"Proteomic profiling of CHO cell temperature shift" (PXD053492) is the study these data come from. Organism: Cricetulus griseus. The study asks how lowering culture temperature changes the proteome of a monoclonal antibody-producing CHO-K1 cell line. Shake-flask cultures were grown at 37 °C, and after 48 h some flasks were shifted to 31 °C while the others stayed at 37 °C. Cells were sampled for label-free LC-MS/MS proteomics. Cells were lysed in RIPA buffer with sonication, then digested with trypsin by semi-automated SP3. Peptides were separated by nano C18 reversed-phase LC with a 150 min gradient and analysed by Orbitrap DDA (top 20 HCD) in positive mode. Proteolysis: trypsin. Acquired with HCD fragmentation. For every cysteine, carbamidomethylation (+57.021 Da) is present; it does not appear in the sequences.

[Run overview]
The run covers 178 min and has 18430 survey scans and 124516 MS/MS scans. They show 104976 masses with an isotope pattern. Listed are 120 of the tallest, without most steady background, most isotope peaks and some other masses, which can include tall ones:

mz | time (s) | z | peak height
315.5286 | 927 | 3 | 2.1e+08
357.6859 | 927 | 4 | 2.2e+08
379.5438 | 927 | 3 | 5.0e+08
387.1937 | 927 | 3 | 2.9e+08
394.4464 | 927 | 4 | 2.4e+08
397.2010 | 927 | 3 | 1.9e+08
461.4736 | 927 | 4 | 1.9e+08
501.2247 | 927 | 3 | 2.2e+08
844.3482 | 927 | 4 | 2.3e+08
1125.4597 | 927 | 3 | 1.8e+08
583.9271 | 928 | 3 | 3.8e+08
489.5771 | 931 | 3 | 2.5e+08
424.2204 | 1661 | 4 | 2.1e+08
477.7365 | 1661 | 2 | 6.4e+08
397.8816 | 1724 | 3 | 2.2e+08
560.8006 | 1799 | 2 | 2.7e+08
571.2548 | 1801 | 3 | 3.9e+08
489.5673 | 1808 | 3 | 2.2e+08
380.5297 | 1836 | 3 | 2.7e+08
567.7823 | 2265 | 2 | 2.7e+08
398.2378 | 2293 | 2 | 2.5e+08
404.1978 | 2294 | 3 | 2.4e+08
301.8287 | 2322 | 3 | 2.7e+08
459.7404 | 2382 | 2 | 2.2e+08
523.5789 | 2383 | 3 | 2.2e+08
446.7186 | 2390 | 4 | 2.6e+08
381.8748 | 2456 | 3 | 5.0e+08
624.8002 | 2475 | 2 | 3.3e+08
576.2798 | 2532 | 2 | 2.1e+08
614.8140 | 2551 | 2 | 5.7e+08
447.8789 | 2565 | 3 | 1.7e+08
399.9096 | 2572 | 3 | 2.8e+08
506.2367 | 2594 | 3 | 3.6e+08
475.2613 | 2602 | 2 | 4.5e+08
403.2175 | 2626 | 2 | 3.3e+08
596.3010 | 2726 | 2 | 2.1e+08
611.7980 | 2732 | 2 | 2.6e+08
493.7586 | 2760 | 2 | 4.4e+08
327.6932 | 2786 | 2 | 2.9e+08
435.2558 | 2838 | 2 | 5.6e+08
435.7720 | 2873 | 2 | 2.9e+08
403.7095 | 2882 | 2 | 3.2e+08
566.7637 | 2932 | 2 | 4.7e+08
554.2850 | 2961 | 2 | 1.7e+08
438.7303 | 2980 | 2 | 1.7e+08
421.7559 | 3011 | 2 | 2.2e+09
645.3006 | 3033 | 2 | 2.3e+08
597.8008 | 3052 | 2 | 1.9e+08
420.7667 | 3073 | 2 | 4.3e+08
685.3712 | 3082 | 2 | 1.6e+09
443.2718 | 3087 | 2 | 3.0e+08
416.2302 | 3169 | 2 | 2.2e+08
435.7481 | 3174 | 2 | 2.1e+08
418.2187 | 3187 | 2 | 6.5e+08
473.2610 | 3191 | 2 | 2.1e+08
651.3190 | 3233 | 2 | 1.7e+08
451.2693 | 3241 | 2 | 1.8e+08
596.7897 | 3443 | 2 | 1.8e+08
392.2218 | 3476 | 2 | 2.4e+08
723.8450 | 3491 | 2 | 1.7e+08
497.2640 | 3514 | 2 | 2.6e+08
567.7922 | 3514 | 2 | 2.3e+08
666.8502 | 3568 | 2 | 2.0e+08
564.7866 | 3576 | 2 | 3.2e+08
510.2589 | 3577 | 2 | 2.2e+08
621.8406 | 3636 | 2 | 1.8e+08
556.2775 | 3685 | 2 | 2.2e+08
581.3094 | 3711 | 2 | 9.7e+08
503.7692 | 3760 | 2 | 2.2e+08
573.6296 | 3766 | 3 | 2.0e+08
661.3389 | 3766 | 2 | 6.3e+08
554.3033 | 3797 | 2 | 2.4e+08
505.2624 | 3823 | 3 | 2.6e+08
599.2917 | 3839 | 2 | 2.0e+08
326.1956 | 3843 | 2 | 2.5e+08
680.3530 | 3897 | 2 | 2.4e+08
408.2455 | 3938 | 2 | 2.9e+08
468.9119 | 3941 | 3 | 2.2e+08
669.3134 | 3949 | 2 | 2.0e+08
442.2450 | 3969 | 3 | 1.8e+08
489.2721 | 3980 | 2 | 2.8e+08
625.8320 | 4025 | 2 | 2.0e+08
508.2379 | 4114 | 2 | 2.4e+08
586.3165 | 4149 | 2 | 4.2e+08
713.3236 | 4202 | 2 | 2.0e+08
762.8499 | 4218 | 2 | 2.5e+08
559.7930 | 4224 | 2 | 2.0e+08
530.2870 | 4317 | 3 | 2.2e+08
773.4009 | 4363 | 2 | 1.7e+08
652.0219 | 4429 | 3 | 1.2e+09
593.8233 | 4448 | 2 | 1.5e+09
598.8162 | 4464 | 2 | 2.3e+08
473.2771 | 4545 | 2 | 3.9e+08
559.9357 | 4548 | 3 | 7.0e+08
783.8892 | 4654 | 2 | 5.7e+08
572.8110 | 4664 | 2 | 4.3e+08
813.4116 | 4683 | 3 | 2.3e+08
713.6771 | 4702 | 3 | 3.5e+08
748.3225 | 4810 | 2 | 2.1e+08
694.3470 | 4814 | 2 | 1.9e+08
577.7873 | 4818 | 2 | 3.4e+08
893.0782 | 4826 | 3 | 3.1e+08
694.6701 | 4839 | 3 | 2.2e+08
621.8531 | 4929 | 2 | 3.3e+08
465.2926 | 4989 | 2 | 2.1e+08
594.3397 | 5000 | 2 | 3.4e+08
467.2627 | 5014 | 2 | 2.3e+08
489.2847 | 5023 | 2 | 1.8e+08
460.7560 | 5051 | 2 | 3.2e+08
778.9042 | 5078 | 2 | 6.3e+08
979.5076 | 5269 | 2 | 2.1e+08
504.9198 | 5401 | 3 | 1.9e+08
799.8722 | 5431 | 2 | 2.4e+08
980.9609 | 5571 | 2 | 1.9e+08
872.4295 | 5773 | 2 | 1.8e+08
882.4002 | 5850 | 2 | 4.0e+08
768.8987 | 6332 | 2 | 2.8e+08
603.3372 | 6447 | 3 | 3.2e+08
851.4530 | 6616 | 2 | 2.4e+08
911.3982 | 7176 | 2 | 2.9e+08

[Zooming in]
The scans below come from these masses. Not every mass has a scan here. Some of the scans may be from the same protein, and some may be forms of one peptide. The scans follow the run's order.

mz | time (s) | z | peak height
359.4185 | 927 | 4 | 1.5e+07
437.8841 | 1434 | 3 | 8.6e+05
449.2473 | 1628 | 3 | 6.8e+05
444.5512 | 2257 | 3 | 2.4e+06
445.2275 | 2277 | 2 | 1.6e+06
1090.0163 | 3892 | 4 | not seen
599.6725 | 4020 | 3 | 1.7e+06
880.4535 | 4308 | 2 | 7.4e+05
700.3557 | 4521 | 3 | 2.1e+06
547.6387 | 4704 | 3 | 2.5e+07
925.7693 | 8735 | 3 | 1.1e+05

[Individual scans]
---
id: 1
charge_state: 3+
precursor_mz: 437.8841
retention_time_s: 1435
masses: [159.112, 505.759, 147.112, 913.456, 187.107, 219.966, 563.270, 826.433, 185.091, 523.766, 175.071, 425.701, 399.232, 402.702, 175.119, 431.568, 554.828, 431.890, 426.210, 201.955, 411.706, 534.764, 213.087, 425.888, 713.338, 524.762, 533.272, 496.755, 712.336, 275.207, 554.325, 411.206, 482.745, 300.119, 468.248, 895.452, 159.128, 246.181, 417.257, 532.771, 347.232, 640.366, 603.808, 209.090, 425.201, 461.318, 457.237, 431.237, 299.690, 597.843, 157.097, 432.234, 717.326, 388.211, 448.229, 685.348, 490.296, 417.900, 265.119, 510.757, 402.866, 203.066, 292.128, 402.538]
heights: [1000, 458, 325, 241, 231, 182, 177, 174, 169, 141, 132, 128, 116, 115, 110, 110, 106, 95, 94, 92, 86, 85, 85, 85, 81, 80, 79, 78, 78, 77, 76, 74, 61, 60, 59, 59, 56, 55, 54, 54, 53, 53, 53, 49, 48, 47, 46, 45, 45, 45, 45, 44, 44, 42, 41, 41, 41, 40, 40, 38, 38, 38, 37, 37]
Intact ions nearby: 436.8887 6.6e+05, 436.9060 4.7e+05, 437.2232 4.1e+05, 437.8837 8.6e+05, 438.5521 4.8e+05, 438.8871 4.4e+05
Match: SVDPSGETTYKK 0.99
Source protein: 26S proteasome non-ATPase regulatory subunit 4 (H671_1g1430, A0A2Z6LBQ0)
Explained peaks: 159.112 (a2) | 505.759 (y9++) | 147.112 (y1) | 913.456 (y8) | 187.107 (b2) | 563.270 (y10++) | 826.433 (y7) | 185.091 (internal PS) | 431.890 (precursor-H2O+++) | 213.087 (internal DP) | 496.755 (y9-H2O++) | 275.207 (y2) | 300.119 (internal DPS) | 895.452 (y8-H2O) | 640.366 (y5) | 603.808 (y11-H2O++) | 457.237 (y8++) | 157.097 (internal PS-CO) | 448.229 (y8-H2O++) | 265.119 (internal TY)

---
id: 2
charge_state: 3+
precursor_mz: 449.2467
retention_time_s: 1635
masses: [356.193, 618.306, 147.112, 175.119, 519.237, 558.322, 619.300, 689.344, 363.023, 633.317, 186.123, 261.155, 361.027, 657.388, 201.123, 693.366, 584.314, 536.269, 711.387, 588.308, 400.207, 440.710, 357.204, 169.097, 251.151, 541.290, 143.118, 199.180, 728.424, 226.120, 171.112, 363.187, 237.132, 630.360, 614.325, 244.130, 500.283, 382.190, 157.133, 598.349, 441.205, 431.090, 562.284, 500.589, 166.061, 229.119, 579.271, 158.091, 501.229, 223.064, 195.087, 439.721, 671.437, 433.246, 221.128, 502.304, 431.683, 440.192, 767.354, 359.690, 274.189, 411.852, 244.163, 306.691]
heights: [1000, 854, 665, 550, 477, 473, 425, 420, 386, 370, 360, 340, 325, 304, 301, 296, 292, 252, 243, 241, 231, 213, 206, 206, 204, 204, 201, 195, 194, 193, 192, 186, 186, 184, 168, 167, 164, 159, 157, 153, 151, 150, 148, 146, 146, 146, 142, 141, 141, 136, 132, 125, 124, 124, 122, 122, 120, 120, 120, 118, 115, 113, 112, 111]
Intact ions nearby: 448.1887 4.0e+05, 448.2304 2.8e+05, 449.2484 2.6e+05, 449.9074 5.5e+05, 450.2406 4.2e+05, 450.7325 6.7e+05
Match: LKTTNVAVEENK 0.99
Source protein: High-mobility group nucleosome binding domain 5 (Hmgn5, G3I1P6)
Explained peaks: 618.306 (y5) | 147.112 (y1) | 519.237 (y4) | 558.322 (b5) | 689.344 (y6) | 261.155 (y2) | 657.388 (b6) | 541.290 (b5-NH3) | 728.424 (b7) | 244.130 (y2-NH3) | 501.229 (y4-H2O)

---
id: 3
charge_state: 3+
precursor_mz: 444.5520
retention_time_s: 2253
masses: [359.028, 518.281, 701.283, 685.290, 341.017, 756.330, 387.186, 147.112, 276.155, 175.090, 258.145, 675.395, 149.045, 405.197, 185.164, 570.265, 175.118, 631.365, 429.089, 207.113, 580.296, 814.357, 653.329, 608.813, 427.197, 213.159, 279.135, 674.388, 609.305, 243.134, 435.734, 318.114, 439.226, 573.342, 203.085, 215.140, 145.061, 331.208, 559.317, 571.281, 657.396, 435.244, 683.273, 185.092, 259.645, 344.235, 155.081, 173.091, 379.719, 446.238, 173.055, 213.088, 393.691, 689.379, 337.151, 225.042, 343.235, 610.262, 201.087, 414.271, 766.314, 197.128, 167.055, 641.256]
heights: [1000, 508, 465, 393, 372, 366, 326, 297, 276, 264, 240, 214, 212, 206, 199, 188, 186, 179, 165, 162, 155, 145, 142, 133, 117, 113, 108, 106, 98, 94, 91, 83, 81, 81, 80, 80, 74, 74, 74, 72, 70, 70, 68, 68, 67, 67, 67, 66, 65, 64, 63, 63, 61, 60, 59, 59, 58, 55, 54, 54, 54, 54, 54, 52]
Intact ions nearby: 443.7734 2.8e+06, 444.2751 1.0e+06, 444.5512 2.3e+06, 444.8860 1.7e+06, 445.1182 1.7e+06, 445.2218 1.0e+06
Match: DGNREEILEEK 0.99
Source protein: High-mobility group nucleosome binding domain 5 (Hmgn5, G3I1P6)
Explained peaks: 518.281 (y4) | 701.283 (b6) | 387.186 (y3-H2O) | 147.112 (y1) | 276.155 (y2) | 258.145 (y2-H2O) | 405.197 (y3) | 631.365 (y5) | 580.296 (y9++) | 608.813 (y10++) | 145.061 (a2) | 683.273 (b6-H2O) | 259.645 (y4++) | 173.055 (b2)

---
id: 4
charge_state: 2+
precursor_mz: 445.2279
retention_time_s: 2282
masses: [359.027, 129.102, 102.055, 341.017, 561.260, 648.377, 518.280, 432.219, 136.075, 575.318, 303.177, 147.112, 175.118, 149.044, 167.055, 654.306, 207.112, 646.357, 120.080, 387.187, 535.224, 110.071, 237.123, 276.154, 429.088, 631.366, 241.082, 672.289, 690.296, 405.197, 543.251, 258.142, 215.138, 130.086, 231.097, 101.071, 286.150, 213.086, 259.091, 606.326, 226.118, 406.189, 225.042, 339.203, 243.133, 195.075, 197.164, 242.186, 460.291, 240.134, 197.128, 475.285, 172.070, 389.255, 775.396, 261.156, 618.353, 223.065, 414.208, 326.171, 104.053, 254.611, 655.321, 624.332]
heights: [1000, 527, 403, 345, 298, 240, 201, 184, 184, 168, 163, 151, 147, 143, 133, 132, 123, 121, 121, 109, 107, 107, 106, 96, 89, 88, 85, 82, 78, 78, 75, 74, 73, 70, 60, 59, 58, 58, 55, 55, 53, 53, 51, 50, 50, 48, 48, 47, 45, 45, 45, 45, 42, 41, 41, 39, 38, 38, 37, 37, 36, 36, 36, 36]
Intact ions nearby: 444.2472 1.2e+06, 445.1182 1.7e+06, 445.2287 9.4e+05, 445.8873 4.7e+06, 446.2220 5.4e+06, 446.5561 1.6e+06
Against scan 3, the neutral mass is about 442.19 Da lighter. The peaks in common include scan 3's y1, y2, y3, y4 and y5. Moved by the same mass: that scan's b6 to 259.091 (b2 here).
Match: EEILEEK 0.99
Source protein: High-mobility group nucleosome binding domain 5 (Hmgn5, G3I1P6)
Explained peaks: 129.102 (y1-H2O) | 102.055 (a1) | 518.280 (y4) | 147.112 (y1) | 387.187 (y3-H2O) | 276.154 (y2) | 631.366 (y5) | 241.082 (b2-H2O) | 405.197 (y3) | 258.142 (y2-H2O) | 130.086 (y1-NH3) | 231.097 (a2) | 259.091 (b2)
Likely co-fragmented peptide: KLFADAEEEQR [z=3] - 175.118 (y1) | 242.186 (b2) | 303.177 (y2) | 389.255 (b3) | 432.219 (y3) | 460.291 (b4) | 561.260 (y4) | 575.318 (b5) | 646.357 (b6) | 775.396 (b7)

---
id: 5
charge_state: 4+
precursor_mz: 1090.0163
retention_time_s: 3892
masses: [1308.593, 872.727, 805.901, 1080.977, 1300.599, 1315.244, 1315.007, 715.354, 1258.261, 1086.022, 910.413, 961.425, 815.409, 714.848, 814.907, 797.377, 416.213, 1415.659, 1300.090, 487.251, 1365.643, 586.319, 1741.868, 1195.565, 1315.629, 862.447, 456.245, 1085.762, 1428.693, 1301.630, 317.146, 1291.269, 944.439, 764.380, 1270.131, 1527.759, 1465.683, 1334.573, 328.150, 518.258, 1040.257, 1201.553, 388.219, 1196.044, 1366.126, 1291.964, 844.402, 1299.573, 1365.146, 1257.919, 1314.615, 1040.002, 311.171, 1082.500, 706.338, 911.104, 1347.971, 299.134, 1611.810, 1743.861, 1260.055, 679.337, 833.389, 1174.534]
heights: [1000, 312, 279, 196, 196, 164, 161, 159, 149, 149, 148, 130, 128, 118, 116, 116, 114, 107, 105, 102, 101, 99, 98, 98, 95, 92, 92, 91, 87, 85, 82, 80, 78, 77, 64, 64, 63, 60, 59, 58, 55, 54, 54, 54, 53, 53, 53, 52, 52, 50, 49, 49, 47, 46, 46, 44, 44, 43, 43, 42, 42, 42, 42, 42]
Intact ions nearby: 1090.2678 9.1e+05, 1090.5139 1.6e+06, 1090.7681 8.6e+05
Match: TTNVAVEENKDVGAVTIPETKPEDVKEECNVENAENGEAK 0.99
Source protein: High-mobility group nucleosome binding domain 5 (Hmgn5, G3I1P6)
Explained peaks: 1308.593 (y23++) | 872.727 (y23+++) | 805.901 (b16-H2O++) | 1080.977 (y19++) | 1300.599 (y23-NH3++ 13C) | 715.354 (b7) | 1258.261 (y34+++ 13C) | 1086.022 (precursor-NH3++++ 13C) | 910.413 (y16++) | 961.425 (y9) | 815.409 (b16++ 13C) | 714.848 (b14++) | 814.907 (b16++) | 797.377 (y21+++) | 416.213 (b4) | 1415.659 (y25++) | 1300.090 (y23-NH3++) | 487.251 (b5) | 1365.643 (y24++ 13C) | 586.319 (b6) | 1741.868 (b17) | 1195.565 (y21++) | 862.447 (b17-H2O++) | 456.245 (internal PETK) | 1085.762 (precursor-NH3++++) | 1428.693 (b14) | 317.146 (b3) | 764.380 (b15++) | 1527.759 (b15) | 1334.573 (y12) | 328.150 (internal PET) | 518.258 (y5) | 1201.553 (b11) | 388.219 (a4) | 844.402 (b8) | 1299.573 (y23-H2O++) | 1365.146 (y24++) | 1257.919 (y34+++) | 1314.615 (y36+++) | 706.338 (b14-NH3++) | 299.134 (b3-H2O) | 1611.810 (b16-NH3) | 1260.055 (y22++) | 679.337 (b13++) | 1174.534 (y11)

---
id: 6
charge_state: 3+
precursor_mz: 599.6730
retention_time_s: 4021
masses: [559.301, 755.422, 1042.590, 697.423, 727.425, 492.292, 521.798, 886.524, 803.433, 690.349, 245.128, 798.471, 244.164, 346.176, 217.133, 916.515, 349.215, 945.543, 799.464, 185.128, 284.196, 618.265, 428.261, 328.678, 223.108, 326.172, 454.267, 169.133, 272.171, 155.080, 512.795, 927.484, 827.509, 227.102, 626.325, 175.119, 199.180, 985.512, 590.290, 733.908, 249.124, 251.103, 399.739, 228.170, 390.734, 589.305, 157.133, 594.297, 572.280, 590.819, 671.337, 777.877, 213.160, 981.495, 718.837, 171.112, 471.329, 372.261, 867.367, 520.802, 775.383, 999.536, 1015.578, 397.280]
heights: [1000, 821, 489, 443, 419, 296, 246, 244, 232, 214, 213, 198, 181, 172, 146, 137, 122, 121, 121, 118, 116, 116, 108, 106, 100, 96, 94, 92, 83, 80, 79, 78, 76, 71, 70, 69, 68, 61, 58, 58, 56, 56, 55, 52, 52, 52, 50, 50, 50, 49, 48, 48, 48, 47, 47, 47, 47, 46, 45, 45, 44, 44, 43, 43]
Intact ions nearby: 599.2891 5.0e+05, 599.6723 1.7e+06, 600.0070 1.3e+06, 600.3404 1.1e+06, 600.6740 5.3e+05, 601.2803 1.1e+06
Match: RLSAMPVPFTPEVKPK 0.99
Source protein: High-mobility group nucleosome binding domain 5 (Hmgn5, G3I1P6)
Explained peaks: 559.301 (b5) | 755.422 (b7) | 1042.590 (y9) | 697.423 (y6) | 727.425 (a7) | 521.798 (y9++) | 245.128 (internal PF) | 798.471 (y7) | 244.164 (y2) | 346.176 (internal PFT) | 217.133 (internal PF-CO) | 349.215 (y6++) | 945.543 (y8) | 428.261 (b4) | 328.678 (b6++) | 326.172 (internal PEV) | 454.267 (internal PEVK) | 512.795 (y9-H2O++) | 227.102 (internal PE) | 249.124 (internal FT) | 399.739 (y7++) | 228.170 (internal VK) | 390.734 (y7-H2O++) | 671.337 (internal PFTPEV) | 471.329 (y4) | 372.261 (y3) | 999.536 (b9)

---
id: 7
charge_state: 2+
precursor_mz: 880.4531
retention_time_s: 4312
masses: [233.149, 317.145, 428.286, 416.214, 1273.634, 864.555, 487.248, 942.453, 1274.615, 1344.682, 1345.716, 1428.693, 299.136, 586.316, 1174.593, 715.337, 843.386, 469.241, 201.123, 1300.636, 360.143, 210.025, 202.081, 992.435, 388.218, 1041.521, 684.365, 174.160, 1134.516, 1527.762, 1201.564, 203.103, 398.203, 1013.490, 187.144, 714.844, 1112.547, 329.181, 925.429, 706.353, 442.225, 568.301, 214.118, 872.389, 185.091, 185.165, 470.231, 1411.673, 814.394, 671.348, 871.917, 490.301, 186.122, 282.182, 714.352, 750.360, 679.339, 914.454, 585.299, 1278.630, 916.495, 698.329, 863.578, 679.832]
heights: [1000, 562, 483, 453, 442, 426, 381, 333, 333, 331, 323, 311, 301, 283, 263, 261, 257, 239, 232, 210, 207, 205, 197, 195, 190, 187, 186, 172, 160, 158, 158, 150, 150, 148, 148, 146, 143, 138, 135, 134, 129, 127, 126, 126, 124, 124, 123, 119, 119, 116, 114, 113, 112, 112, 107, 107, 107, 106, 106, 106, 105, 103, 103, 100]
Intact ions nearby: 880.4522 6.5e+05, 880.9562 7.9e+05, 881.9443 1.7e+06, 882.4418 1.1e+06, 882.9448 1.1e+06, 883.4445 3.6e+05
Relative to scan 5, the neutral mass is about 2597.14 Da lighter. The peaks in common include scan 5's b4, b5, b6, b11, b13++, b14, b14++ and b15.
Match: TTNVAVEENKDVGAVTI 0.99
Source protein: High-mobility group nucleosome binding domain 5 (Hmgn5, G3I1P6)
Explained peaks: 233.149 (y2) | 317.145 (b3) | 416.214 (b4) | 487.248 (b5) | 1344.682 (y13) | 1428.693 (b14) | 299.136 (b3-H2O) | 586.316 (b6) | 1174.593 (y11) | 469.241 (b5-H2O) | 201.123 (internal VT) | 1300.636 (b12) | 388.218 (a4) | 1527.762 (b15) | 1201.564 (b11) | 203.103 (b2) | 398.203 (b4-H2O) | 714.844 (b14++) | 329.181 (internal GAVT) | 568.301 (b6-H2O) | 214.118 (internal NV) | 185.091 (b2-H2O) | 470.231 (b5-NH3) | 1411.673 (b14-NH3) | 186.122 (internal NV-CO) | 679.339 (b13++) | 916.495 (y9) | 698.329 (b7-NH3)

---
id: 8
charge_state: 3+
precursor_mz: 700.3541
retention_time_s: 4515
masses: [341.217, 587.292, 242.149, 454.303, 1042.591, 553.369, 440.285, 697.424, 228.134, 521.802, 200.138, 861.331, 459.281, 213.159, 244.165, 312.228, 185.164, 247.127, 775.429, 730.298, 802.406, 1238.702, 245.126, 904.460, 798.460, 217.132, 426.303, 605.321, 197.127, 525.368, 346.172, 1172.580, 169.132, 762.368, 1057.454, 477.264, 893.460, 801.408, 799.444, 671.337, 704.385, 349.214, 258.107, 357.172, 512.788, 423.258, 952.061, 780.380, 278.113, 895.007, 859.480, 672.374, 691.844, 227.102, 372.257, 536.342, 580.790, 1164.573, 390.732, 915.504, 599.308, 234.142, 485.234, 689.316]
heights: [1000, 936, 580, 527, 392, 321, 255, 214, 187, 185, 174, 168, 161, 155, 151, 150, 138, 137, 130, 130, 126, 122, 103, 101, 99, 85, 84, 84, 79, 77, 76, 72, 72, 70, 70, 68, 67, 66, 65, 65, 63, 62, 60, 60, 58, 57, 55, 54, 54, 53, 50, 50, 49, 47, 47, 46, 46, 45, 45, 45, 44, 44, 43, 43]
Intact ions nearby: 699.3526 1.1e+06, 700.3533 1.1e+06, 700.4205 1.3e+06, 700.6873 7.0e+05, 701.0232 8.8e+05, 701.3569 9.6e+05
Match: AAGDASQEMPVPFTPEVKPK 0.90
Source protein: a variant or close relative of High-mobility group nucleosome binding domain 5 (Hmgn5, G3I1P6)
Explained peaks: 454.303 (y4-NH3) | 1042.591 (y9) | 697.424 (y6) | 521.802 (y9++) | 861.331 (b9) | 244.165 (y2) | 730.298 (b8) | 1238.702 (y11) | 798.460 (y7) | 346.172 (internal PFT) | 1057.454 (b11) | 671.337 (internal PFTPEV) | 349.214 (y6++) | 512.788 (y9-H2O++) | 372.257 (y3) | 390.732 (y7-H2O++)

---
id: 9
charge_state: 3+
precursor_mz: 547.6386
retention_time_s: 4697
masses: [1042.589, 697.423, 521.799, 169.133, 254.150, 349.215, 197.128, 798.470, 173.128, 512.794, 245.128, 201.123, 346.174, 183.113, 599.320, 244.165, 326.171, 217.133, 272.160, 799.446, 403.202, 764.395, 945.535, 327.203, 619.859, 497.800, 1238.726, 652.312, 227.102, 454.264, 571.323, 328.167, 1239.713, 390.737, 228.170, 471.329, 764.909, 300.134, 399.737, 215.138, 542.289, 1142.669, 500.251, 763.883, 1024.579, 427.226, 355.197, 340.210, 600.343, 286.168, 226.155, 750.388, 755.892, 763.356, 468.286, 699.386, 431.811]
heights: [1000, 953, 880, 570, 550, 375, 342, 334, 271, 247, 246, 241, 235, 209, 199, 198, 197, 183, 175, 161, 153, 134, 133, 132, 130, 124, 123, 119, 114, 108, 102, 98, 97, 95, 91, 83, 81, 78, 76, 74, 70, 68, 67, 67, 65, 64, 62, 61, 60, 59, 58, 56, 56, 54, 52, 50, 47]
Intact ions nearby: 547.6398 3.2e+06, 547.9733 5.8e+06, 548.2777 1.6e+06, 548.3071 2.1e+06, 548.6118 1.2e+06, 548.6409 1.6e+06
Against scan 6, this peptide measures about 156.10 Da lighter. The peaks in common include that scan's y4, y6, y6++, y7, y7++, y8, y9 and y9++. Shifted by that mass: that scan's b4 to 272.160 (b3 here), b5 to 403.202 (b4 here), b7 to 599.320 (b6 here).
Match: LSAMPVPFTPEVKPK 0.99
Source protein: High-mobility group nucleosome binding domain 5 (Hmgn5, G3I1P6)
Explained peaks: 1042.589 (y9) | 697.423 (y6) | 521.799 (y9++) | 169.133 (internal PV-CO) | 254.150 (b3-H2O) | 349.215 (y6++) | 197.128 (internal PV) | 798.470 (y7) | 173.128 (a2) | 512.794 (y9-H2O++) | 245.128 (internal PF) | 201.123 (b2) | 346.174 (internal PFT) | 183.113 (b2-H2O) | 599.320 (b6) | 244.165 (y2) | 326.171 (internal PEV) | 217.133 (internal PF-CO) | 272.160 (b3) | 403.202 (b4) | 945.535 (y8) | 619.859 (y11++) | 227.102 (internal PE) | 454.264 (internal PEVK) | 571.323 (a6) | 328.167 (internal MPV) | 390.737 (y7-H2O++) | 228.170 (internal VK) | 471.329 (y4) | 399.737 (y7++) | 500.251 (b5) | 1024.579 (y9-H2O) | 340.210 (y6-H2O++) | 226.155 (y2-H2O)

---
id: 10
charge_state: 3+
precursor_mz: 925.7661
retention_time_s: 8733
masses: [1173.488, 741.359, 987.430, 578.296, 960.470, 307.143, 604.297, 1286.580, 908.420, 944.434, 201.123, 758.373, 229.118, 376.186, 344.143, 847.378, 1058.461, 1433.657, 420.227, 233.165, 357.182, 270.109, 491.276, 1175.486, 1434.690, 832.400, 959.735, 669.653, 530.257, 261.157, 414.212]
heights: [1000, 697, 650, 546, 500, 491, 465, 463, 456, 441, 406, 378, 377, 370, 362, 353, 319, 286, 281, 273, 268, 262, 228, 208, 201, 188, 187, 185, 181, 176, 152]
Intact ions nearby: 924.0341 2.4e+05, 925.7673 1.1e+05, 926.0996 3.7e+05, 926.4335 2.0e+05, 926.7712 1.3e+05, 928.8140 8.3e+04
Match: DLDFLQDIPDGLFLDADMYSALCK 0.99
Source protein: 26S proteasome non-ATPase regulatory subunit 4 (H671_1g1430, A0A2Z6LBQ0)
Explained peaks: 1173.488 (y10) | 741.359 (y6) | 987.430 (y8) | 578.296 (y5) | 960.470 (b8) | 307.143 (y2) | 604.297 (b5) | 1286.580 (y11) | 908.420 (y16++) | 201.123 (a2) | 229.118 (b2) | 376.186 (internal LDF) | 344.143 (b3) | 847.378 (b7) | 1058.461 (y9) | 420.227 (y3) | 233.165 (internal FL-CO) | 270.109 (internal PDG) | 530.257 (internal PDGLF) | 261.157 (internal FL)

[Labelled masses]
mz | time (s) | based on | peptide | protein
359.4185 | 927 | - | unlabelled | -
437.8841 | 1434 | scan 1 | SVDPSGETTYKK | 26S proteasome non-ATPase regulatory subunit 4 (A0A2Z6LBQ0)
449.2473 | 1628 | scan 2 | LKTTNVAVEENK | Hmgn5
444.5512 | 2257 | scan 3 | DGNREEILEEK | Hmgn5
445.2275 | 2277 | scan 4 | EEILEEK | Hmgn5
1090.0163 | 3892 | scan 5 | TTNVAVEENKDVGAVTIPETKPEDVKEECNVENAENGEAK | Hmgn5
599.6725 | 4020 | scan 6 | RLSAMPVPFTPEVKPK | Hmgn5
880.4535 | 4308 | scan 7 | TTNVAVEENKDVGAVTI | Hmgn5
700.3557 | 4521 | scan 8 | AAGDASQEMPVPFTPEVKPK | a variant or close relative of Hmgn5
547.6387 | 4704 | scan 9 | LSAMPVPFTPEVKPK | Hmgn5
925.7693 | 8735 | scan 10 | DLDFLQDIPDGLFLDADMYSALCK | 26S proteasome non-ATPase regulatory subunit 4 (A0A2Z6LBQ0)

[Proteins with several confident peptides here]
- Scans 1 and 10: 2 peptides of 26S proteasome non-ATPase regulatory subunit 4 (H671_1g1430, A0A2Z6LBQ0). These scans cover residues 53-64 and 268-291 of its 951 residues.
- Scans 2, 3, 4, 5, 6, 7, 8 and 9: 8 peptides of High-mobility group nucleosome binding domain 5 (Hmgn5, G3I1P6) or of its close relatives.